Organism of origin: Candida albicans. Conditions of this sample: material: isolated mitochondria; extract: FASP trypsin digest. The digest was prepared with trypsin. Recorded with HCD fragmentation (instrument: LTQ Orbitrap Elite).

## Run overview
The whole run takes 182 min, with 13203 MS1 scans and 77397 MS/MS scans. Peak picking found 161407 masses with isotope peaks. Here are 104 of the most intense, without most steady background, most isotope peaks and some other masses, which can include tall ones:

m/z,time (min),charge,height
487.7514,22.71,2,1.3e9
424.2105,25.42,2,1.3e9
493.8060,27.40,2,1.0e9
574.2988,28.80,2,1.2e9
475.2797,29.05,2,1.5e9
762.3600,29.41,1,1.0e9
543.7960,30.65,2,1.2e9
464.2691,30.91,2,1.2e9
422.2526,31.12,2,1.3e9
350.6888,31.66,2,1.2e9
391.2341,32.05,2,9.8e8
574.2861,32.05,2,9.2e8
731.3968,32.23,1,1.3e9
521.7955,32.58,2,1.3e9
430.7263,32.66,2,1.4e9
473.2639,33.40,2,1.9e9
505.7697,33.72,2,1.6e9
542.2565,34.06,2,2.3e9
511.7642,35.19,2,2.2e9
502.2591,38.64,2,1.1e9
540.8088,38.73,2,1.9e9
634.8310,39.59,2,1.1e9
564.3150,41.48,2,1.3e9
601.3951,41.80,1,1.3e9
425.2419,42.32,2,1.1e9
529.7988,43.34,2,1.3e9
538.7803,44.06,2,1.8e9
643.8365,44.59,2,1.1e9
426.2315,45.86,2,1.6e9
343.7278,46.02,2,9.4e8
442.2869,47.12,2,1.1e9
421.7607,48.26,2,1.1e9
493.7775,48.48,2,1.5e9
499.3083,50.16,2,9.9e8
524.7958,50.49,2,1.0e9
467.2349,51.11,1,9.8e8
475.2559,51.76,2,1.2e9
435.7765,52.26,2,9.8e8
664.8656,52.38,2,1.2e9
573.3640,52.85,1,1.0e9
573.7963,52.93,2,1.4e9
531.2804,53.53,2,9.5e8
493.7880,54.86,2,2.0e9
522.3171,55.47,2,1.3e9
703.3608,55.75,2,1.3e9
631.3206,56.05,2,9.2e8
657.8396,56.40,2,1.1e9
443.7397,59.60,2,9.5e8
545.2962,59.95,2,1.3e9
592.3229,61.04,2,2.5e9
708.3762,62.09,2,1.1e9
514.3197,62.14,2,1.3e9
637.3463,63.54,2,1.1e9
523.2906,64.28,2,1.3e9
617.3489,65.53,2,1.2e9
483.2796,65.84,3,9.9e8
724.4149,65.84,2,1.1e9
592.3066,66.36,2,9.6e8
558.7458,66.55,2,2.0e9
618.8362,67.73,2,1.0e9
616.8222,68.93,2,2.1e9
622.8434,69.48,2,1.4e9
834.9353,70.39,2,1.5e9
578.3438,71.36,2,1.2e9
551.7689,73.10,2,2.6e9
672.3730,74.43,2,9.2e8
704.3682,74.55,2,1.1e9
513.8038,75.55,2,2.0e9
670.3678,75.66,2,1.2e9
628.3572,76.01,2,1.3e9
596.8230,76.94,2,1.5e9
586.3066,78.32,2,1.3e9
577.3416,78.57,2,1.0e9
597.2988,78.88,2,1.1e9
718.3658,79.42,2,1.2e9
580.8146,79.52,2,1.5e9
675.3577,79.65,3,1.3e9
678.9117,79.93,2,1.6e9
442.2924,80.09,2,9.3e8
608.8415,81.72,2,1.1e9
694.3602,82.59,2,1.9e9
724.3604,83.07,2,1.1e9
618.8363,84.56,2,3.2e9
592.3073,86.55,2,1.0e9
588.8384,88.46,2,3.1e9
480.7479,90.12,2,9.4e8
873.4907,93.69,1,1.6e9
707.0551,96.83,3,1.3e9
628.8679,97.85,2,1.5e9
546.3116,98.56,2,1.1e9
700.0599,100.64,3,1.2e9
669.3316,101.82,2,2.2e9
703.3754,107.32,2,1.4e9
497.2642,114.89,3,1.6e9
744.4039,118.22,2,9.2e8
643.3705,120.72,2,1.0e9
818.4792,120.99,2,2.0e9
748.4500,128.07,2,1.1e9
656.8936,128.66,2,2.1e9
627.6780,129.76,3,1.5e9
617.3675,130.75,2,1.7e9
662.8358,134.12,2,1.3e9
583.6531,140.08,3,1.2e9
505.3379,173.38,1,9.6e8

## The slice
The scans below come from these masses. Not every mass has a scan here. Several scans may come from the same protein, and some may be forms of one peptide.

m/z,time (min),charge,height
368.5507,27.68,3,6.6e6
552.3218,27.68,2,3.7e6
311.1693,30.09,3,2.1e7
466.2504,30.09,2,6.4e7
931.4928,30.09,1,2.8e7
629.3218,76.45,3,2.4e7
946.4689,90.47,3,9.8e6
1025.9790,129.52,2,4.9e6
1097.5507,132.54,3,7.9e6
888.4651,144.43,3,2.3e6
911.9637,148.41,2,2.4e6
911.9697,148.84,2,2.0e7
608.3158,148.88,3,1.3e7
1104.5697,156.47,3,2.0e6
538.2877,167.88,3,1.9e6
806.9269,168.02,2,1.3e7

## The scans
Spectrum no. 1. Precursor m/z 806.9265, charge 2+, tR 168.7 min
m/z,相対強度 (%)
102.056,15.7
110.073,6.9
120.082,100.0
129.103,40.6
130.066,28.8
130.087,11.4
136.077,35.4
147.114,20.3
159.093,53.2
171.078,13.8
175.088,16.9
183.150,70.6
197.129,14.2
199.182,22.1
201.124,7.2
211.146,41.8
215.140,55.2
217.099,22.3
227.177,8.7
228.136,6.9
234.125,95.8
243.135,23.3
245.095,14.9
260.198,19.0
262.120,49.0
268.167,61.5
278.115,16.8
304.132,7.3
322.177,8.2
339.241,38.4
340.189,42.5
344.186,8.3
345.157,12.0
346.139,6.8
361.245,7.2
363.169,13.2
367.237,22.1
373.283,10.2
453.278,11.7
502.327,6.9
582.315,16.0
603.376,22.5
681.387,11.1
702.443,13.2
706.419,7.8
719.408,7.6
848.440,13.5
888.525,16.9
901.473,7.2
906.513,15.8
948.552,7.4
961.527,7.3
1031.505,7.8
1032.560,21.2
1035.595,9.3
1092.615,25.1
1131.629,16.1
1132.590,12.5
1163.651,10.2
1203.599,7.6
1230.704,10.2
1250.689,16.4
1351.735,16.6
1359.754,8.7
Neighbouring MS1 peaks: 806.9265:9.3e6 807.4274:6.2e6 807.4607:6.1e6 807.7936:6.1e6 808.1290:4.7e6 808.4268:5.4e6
Suggested sequence: NFTSAGFWVTELLK, firm, 99%
Fragment matches: {"120.082": "imm F", "234.125": "a2", "159.093": "imm W", "262.120": "b2", "129.103": "y1-H2O", "1092.615": "y9", "603.376": "y5", "147.114": "y1", "260.198": "y2", "888.525": "y7", "1351.735": "y12", "1250.689": "y11", "102.056": "imm E", "245.095": "b2-NH3", "363.169": "b3", "702.443": "y6", "345.157": "b3-H2O", "130.087": "y1-NH3", "373.283": "y3", "1163.651": "y10", "1035.595": "y8", "344.186": "internal-TEL", "502.327": "y4", "346.139": "b3-NH3"}
Probable co-eluting peptide: ELPLGVPLEIEVVAIEKDDTKL, 3+, precursor 807.46. Ions: b2 243.135, b3 340.189, y3 361.245, b7 706.419, y7 848.440, b9 948.552, y8 961.527, y9 1032.560, y10 1131.629, y11 1230.704, y12 1359.754

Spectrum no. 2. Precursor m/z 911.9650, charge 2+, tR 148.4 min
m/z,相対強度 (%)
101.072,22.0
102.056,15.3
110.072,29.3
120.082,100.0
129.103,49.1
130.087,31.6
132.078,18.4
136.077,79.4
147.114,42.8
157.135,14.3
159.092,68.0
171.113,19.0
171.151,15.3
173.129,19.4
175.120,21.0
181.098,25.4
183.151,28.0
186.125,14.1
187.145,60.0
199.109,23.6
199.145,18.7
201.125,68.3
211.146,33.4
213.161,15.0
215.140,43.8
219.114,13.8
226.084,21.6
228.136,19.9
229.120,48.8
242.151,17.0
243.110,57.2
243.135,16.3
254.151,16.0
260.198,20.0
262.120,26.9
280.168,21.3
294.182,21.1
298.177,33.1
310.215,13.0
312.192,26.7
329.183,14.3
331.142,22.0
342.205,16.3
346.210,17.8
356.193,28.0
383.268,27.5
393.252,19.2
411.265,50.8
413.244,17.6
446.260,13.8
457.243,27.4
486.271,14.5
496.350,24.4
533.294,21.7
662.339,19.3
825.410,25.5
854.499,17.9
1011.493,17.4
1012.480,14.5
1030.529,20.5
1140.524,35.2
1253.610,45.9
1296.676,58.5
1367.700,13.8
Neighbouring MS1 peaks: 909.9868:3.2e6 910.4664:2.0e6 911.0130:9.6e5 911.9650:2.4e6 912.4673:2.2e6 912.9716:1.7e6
Suggested sequence: TLNQIIEWYESGELK, good, 90%
Fragment matches: {"136.077": "imm Y", "159.092": "imm W", "187.145": "a2", "129.103": "y1-H2O", "1253.610": "y10", "215.140": "b2", "147.114": "y1", "1140.524": "y9", "130.087": "y1-NH3", "356.193": "internal-LNQ", "457.243": "b4", "825.410": "y7", "101.072": "imm Q", "533.294": "y5", "260.198": "y2", "662.339": "y6", "102.056": "imm E", "329.183": "b3", "446.260": "y4"}

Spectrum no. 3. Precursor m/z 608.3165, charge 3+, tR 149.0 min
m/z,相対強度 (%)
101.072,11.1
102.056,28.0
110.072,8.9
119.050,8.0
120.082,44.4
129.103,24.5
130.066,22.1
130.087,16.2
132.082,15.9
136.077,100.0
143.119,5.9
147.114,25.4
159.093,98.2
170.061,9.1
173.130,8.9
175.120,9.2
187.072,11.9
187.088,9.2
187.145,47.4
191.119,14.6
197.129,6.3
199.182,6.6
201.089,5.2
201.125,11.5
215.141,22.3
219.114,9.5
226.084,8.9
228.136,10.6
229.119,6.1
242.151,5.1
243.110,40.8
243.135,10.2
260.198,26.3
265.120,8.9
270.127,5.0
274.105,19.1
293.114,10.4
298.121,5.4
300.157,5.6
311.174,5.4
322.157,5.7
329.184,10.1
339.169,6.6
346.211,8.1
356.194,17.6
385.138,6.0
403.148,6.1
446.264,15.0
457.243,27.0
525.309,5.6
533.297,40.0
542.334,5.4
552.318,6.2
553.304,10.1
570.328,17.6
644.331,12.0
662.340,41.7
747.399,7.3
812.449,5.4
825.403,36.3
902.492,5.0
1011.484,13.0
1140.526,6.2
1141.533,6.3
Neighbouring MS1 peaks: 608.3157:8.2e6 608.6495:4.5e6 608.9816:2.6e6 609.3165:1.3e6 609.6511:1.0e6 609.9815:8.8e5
Same neutral mass as scan 2, in a different charge state. Shared peaks include that scan's b4, y1, y2, y4, y5, y6, y7 and y9.
Suggested sequence: TLNQIIEWYESGELK, firm, 99%
Fragment matches: {"136.077": "imm Y", "159.093": "imm W", "187.145": "a2", "662.340": "y6", "243.110": "internal-NQ", "533.297": "y5", "825.403": "y7", "102.056": "imm E", "457.243": "b4", "260.198": "y2", "147.114": "y1", "129.103": "y1-H2O", "215.141": "b2", "274.105": "internal-ESG", "570.328": "b5", "356.194": "internal-LNQ", "130.087": "y1-NH3", "446.264": "y4", "1011.484": "y8", "644.331": "y6-H2O", "187.072": "internal-GE", "101.072": "imm Q", "228.136": "internal-LN", "293.114": "internal-YE", "243.135": "internal-IE", "553.304": "b5-NH3", "329.184": "b3", "265.120": "internal-YE-CO", "197.129": "b2-H2O", "1141.533": "y9 isotope", "552.318": "b5-H2O", "1140.526": "y9", "403.148": "internal-ESGE", "300.157": "internal-GEL", "311.174": "b3-H2O", "542.334": "a5", "812.449": "b7", "242.151": "internal-QI"}

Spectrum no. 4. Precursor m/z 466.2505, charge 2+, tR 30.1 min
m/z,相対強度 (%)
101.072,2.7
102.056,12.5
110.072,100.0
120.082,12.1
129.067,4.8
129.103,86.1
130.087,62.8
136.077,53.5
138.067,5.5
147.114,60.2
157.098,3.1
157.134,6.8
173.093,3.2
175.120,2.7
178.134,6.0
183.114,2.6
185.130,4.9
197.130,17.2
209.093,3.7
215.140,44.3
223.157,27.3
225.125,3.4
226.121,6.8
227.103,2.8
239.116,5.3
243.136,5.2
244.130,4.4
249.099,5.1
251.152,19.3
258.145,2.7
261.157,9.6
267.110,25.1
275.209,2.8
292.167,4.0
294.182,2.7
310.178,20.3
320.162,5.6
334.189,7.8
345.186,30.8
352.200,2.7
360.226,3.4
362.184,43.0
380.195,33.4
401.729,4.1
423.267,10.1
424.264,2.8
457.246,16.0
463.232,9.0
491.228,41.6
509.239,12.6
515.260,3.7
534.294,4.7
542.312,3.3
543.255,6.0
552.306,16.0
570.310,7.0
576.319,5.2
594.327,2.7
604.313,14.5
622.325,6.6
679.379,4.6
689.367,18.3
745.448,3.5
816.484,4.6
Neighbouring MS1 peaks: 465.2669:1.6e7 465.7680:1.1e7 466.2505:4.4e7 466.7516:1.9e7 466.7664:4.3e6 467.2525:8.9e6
Suggested sequence: ELHELYK, firm, 99%
Fragment matches: {"110.072": "imm H", "129.103": "y1-H2O", "130.087": "y1-NH3", "147.114": "y1", "136.077": "imm Y", "215.140": "a2", "362.184": "b3-H2O", "491.228": "b4-H2O", "380.195": "b3", "345.186": "y5++", "223.157": "internal-LH-CO", "267.110": "internal-HE", "310.178": "y2", "251.152": "internal-LH", "689.367": "y5", "552.306": "y4", "457.246": "prec-H2O++", "604.313": "b5-H2O", "509.239": "b4", "102.056": "a1", "423.267": "y3", "622.325": "b5", "239.116": "internal-HE-CO", "243.136": "b2", "249.099": "internal-HE-H2O", "534.294": "y4-H2O", "401.729": "y6++", "292.167": "y2-H2O", "225.125": "b2-H2O", "352.200": "a3", "594.327": "a5"}

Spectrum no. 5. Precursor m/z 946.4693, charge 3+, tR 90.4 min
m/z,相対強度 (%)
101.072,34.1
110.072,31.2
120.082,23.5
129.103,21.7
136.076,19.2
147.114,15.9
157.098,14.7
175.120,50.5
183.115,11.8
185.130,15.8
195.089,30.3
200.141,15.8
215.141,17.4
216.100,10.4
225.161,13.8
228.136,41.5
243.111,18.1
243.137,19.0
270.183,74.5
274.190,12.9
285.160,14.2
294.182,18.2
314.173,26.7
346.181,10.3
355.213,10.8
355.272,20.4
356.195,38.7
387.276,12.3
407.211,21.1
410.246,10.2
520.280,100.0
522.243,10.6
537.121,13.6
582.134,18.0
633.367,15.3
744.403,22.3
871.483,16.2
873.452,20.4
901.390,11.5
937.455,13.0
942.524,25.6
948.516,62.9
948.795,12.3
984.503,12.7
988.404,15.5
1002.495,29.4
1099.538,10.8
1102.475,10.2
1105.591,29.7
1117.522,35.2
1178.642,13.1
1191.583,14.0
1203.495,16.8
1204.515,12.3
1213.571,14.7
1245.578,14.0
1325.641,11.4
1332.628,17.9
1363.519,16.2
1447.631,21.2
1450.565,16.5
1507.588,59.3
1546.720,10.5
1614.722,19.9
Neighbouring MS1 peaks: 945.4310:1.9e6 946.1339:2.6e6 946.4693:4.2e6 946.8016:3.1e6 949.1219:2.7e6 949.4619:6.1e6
Suggested sequence: INQVGNIVHESVVDSQDEENNELVR at M+1, firm, 98%
Fragment matches: {"175.120": "y1", "228.136": "b2", "356.195": "b3", "1117.522": "y9", "101.072": "imm Q", "110.072": "imm H", "1002.495": "y8", "314.173": "internal-VVD", "744.403": "y6", "1447.631": "y12", "873.452": "y7", "1332.628": "y11", "200.141": "a2", "285.160": "internal-QVG", "1191.583": "y21++", "1245.578": "y10", "274.190": "y2", "984.503": "y8-H2O", "387.276": "y3", "1546.720": "y13"}

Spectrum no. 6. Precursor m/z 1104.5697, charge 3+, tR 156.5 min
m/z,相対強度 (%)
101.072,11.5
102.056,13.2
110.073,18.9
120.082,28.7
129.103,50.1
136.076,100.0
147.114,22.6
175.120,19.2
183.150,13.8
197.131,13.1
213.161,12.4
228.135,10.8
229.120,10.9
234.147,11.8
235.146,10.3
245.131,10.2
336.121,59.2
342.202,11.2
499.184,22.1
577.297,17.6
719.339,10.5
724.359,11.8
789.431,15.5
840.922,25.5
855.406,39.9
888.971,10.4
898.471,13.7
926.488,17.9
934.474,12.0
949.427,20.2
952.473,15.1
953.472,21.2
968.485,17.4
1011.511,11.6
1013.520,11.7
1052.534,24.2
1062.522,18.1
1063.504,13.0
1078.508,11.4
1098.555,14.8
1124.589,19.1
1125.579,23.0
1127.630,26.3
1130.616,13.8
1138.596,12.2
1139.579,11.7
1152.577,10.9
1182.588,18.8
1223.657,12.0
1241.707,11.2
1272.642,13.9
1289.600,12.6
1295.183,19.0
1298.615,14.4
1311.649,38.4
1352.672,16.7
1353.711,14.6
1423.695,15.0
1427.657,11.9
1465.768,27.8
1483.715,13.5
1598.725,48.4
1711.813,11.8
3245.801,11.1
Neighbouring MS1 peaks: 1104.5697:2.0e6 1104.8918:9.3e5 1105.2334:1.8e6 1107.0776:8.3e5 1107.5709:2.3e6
Suggested sequence: DRPNLEEVVEELKELGATQVITEEQNNSK, good, 90%
Fragment matches: {"129.103": "y1-H2O", "840.922": "b14++", "1052.534": "b9", "1125.579": "b20++", "147.114": "y1", "953.472": "b8", "949.427": "y8", "1062.522": "y9", "1352.672": "b24-H2O++", "952.473": "b17-H2O++", "1423.695": "b12", "1098.555": "prec-H2O+++", "102.056": "imm E", "1223.657": "b22-H2O++", "234.147": "y2", "101.072": "imm Q", "719.339": "y6", "888.971": "b15-NH3++"}

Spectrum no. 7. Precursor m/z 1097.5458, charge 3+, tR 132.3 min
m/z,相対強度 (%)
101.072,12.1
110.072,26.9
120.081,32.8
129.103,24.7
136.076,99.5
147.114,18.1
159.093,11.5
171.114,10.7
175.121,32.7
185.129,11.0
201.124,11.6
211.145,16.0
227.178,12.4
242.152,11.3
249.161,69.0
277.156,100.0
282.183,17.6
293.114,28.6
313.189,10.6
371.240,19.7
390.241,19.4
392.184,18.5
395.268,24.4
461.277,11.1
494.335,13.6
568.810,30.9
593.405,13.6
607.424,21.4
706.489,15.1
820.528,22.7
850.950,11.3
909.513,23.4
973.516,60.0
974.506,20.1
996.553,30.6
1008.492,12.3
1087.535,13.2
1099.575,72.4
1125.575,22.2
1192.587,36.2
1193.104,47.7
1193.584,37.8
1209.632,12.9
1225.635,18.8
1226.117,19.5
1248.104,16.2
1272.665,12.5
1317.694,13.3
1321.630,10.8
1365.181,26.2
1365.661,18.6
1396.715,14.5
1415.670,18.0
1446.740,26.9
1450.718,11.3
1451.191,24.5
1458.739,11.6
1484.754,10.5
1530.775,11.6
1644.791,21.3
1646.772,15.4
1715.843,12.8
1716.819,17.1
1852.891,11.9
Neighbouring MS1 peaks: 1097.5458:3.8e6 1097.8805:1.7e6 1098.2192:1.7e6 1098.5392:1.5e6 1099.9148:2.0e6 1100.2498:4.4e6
Suggested sequence: YLIATSEQ[+0.9840]PISAYHAGEWFESPAEQLPVR, good, 95%
Fragment matches: {"277.156": "b2", "136.076": "imm Y", "1099.575": "b10-H2O", "249.161": "a2", "1192.587": "y21++", "120.081": "imm F", "175.121": "y1", "996.553": "y9", "110.072": "imm H", "1451.191": "y26++", "909.513": "y8", "1125.575": "y10", "1644.791": "y14", "371.240": "y3", "390.241": "b3", "1415.670": "y25++", "1248.104": "y22-H2O++", "211.145": "internal-PI", "1087.535": "y19++", "1715.843": "y15", "1272.665": "y11", "227.178": "internal-LI", "1008.492": "y17++", "101.072": "imm Q", "1852.891": "y16", "201.124": "internal-IS", "1458.739": "y12", "159.093": "imm W", "242.152": "internal-QL", "461.277": "b4", "185.129": "internal-IA", "1321.630": "y23++"}

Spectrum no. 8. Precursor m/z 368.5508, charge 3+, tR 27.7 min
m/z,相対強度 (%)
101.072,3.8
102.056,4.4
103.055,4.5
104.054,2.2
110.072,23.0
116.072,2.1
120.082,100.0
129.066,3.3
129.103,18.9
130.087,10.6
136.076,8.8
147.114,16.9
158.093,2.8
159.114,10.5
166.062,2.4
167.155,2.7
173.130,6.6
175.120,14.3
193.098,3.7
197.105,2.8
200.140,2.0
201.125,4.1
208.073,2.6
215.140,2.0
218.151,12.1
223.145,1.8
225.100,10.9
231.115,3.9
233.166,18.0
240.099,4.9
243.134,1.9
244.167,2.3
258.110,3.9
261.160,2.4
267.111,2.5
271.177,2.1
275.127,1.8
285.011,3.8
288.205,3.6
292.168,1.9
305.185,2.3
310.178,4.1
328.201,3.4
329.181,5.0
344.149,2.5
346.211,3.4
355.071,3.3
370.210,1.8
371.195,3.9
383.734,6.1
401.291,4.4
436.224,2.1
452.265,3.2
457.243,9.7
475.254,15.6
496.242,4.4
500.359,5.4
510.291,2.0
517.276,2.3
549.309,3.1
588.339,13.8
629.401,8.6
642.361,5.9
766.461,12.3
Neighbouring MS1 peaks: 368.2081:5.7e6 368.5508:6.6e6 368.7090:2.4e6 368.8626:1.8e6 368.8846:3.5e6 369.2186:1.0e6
Suggested sequence: LSHHEVLLR, firm, 99%
Fragment matches: {"110.072": "imm H", "175.120": "y1", "766.461": "y6", "629.401": "y5", "173.130": "a2", "383.734": "y6++", "500.359": "y4", "401.291": "y3", "102.056": "imm E", "201.125": "b2", "288.205": "y2", "452.265": "y7++", "158.093": "y1-NH3", "271.177": "y2-NH3"}

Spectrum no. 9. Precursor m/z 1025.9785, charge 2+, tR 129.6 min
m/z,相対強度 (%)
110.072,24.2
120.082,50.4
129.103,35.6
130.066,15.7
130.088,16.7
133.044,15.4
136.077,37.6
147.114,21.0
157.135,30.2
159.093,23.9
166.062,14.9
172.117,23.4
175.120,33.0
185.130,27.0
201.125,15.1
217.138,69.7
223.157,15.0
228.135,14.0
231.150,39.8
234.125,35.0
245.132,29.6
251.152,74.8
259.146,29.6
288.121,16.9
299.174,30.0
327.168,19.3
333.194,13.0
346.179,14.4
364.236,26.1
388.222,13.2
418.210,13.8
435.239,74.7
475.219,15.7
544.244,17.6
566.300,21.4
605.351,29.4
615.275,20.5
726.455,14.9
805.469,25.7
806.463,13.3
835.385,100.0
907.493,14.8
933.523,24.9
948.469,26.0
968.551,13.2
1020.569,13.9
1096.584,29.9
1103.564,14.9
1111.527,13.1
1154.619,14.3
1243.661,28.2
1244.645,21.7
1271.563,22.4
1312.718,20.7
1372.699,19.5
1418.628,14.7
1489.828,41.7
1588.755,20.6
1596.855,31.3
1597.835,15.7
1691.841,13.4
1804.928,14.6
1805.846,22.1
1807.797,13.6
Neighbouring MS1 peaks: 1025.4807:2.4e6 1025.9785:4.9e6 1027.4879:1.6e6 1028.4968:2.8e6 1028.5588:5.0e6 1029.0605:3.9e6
Suggested sequence: MIGC[+57.0215]SEEFYQSLGLPYR at M+1, firm, 99%
Fragment matches: {"435.239": "y3", "217.138": "a2", "120.082": "imm F", "136.077": "imm Y", "175.120": "y1", "1096.584": "y9", "245.132": "b2", "605.351": "y5", "1243.661": "y10", "805.469": "y7", "933.523": "y8", "1805.846": "y15", "1588.755": "y13", "1372.699": "y11", "133.044": "imm C(cam)", "418.210": "y3-NH3"}

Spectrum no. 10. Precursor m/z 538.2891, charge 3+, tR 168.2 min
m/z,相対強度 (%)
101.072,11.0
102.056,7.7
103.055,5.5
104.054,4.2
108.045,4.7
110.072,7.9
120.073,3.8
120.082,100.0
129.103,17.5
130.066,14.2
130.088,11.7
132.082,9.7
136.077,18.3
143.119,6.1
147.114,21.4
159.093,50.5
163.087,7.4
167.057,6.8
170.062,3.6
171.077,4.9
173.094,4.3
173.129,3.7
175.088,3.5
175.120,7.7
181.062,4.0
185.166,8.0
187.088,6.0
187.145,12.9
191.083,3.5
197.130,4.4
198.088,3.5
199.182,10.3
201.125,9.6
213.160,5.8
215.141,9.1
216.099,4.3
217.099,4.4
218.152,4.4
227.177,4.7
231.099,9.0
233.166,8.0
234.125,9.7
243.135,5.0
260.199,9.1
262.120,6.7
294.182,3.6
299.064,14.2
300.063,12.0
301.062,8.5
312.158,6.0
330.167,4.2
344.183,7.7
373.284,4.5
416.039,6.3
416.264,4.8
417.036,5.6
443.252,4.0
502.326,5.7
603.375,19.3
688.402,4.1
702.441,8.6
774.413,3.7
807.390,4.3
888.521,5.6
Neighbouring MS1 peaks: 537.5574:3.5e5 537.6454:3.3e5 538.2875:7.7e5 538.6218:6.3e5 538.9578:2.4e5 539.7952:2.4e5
The same neutral mass as scan 1, at another charge and at about the same time. The peaks in common include scan 1's b2, y1, y2, y3, y4, y5, y6 and y7.
Suggested sequence: NFTSAGFWVTELLK, firm, 99%
Fragment matches: {"120.082": "imm F", "159.093": "imm W", "147.114": "y1", "603.375": "y5", "129.103": "y1-H2O", "187.145": "y3++", "130.088": "y1-NH3", "199.182": "internal-LL-CO", "234.125": "a2", "201.125": "internal-VT", "215.141": "internal-EL-CO", "260.199": "y2", "231.099": "internal-TE", "702.441": "y6", "344.183": "internal-TEL", "102.056": "imm E", "262.120": "b2", "312.158": "internal-VTE-H2O", "502.326": "y4", "888.521": "y7", "243.135": "internal-EL", "227.177": "internal-LL", "373.284": "y3", "216.099": "internal-SAG", "330.167": "internal-VTE", "443.252": "internal-VTEL", "173.129": "internal-VT-CO", "198.088": "internal-SAG-H2O"}

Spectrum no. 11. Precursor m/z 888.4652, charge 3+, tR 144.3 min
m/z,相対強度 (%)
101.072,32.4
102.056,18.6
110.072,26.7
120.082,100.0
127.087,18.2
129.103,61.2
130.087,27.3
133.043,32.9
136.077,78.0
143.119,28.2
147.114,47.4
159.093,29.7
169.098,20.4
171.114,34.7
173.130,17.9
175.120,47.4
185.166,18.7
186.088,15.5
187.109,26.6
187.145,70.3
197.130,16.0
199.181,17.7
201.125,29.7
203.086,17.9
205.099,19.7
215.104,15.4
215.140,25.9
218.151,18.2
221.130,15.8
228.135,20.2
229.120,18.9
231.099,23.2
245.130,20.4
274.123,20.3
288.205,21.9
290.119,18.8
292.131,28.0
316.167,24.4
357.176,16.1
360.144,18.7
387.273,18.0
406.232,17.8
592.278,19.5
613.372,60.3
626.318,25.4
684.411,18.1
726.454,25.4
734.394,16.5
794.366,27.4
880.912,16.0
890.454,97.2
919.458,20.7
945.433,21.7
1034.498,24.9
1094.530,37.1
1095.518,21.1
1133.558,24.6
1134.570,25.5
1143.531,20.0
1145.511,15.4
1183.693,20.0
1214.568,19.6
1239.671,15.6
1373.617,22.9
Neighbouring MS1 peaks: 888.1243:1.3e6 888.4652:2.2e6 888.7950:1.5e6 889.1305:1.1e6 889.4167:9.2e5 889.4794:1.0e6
Suggested sequence: TIC[+57.0215]C[+57.0215]ILENYQKEDGLVIPEVLR at M+1, good, 90%
Fragment matches: {"136.077": "imm Y", "187.145": "a2", "613.372": "y5", "175.120": "y1", "133.043": "imm C(cam)", "101.072": "imm Q", "215.140": "b2", "726.454": "y6", "288.205": "y2", "102.056": "imm E", "387.273": "y3", "357.176": "internal-LEN", "197.130": "b2-H2O"}

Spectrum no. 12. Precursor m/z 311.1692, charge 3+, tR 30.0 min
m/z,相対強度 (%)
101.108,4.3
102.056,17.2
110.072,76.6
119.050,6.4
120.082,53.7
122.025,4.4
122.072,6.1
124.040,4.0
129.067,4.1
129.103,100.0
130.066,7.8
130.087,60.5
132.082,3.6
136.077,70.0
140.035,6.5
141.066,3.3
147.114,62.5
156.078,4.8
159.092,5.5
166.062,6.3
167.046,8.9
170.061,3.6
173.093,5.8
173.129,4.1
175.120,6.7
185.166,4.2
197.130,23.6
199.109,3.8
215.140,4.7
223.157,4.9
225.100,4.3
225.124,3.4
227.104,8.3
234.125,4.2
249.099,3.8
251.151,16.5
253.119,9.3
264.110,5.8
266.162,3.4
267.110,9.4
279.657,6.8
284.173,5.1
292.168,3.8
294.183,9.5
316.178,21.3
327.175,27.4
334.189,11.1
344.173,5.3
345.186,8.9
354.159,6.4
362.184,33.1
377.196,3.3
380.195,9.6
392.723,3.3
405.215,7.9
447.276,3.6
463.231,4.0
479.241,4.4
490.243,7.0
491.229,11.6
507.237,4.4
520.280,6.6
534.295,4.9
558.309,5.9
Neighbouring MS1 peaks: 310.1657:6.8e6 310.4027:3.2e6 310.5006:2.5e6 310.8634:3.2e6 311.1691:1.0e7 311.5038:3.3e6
The same neutral mass as scan 4, in a different charge state and at about the same time. Recurring here: scan 4's b3, y1 and y5++.
Suggested sequence: ELHELYK, good, 95%
Fragment matches: {"129.103": "y1-H2O", "110.072": "imm H", "136.077": "imm Y", "147.114": "y1", "130.087": "y1-NH3", "362.184": "b3-H2O", "102.056": "a1", "251.151": "internal-LH", "491.229": "b4-H2O", "380.195": "b3", "267.110": "internal-HE", "345.186": "y5++", "534.295": "y4-H2O", "223.157": "internal-LH-CO", "215.140": "a2", "101.108": "imm K", "292.168": "y2-H2O", "249.099": "internal-HE-H2O", "225.124": "b2-H2O", "392.723": "y6-H2O++"}

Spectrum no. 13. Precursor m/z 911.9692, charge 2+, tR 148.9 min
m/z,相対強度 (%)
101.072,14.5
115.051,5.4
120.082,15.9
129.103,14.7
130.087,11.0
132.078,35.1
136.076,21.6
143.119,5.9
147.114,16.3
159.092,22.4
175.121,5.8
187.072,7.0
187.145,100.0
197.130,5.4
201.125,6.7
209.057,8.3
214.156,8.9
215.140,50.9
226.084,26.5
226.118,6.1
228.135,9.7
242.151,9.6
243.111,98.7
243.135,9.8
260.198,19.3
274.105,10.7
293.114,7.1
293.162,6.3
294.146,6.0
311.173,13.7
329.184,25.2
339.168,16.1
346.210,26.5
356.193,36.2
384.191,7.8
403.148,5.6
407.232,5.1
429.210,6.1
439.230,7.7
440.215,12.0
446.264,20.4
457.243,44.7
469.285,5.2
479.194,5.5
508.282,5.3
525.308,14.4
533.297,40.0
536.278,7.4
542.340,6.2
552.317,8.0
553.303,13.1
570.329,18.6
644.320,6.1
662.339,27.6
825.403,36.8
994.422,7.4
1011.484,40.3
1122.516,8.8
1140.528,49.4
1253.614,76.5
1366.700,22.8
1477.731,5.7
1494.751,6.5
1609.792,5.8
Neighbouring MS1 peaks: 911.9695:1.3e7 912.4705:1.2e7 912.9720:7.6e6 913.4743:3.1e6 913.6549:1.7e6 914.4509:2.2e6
The same neutral mass as scan 3, in a different charge state and at about the same time. Shared peaks include scan 3's y1, y2, y4, y5, y6, y7, y8 and y9.
Suggested sequence: TLNQIIEWYESGELK, firm, 99%
Fragment matches: {"187.145": "a2", "243.111": "internal-NQ", "1253.614": "y10", "215.140": "b2", "1140.528": "y9", "457.243": "b4", "1011.484": "y8", "533.297": "y5", "825.403": "y7", "356.193": "internal-LNQ", "662.339": "y6", "329.184": "b3", "1366.700": "y11", "159.092": "imm W", "136.076": "imm Y", "446.264": "y4", "260.198": "y2", "570.329": "b5", "147.114": "y1", "129.103": "y1-H2O", "101.072": "imm Q", "311.173": "b3-H2O", "553.303": "b5-NH3", "440.215": "b4-NH3", "130.087": "y1-NH3", "274.105": "internal-ESG", "243.135": "internal-IE", "228.135": "internal-LN", "242.151": "internal-QI", "214.156": "internal-QI-CO", "1122.516": "y9-H2O", "552.317": "b5-H2O", "439.230": "b4-H2O", "293.114": "internal-YE", "187.072": "internal-GE", "1494.751": "y12", "1477.731": "y12-NH3", "403.148": "internal-ESGE", "479.194": "internal-EWY", "197.130": "b2-H2O"}

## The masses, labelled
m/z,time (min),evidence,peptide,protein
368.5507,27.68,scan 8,LSHHEVLLR,SES1
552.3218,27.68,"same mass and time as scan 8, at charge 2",LSHHEVLLR,SES1
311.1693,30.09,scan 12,ELHELYK,ETR1
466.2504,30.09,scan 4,ELHELYK,ETR1
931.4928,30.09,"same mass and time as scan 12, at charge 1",ELHELYK,ETR1
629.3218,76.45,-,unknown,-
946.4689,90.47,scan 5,INQVGNIVHESVVDSQDEENNELVR at M+1,SES1
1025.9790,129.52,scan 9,MIGC[+57.0215]SEEFYQSLGLPYR at M+1,SES1
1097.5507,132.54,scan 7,YLIATSEQ[+0.9840]PISAYHAGEWFESPAEQLPVR,SES1
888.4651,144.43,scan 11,TIC[+57.0215]C[+57.0215]ILENYQKEDGLVIPEVLR at M+1,SES1
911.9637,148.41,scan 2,TLNQIIEWYESGELK,ETR1
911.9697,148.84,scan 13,TLNQIIEWYESGELK,ETR1
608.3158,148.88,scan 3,TLNQIIEWYESGELK,ETR1
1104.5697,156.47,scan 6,DRPNLEEVVEELKELGATQVITEEQNNSK,ETR1
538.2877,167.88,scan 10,NFTSAGFWVTELLK,ETR1
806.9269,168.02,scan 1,NFTSAGFWVTELLK,ETR1

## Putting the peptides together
- Scans 1, 2, 3, 4, 6, 10, 12 and 13: 4 peptides of enoyl-[acyl-carrier-protein] reductase (ETR1, A0A1D8PIW1). These scans cover residues 201-229, 293-306, 315-329 and 343-349 of its 364 residues.
- Scans 5, 7, 8, 9 and 11: 5 peptides of Serine--tRNA ligase, cytoplasmic (SES1, Q9HGT6). These scans cover residues 105-129, 152-160, 242-270, 319-335 and 411-432 of its 462 residues.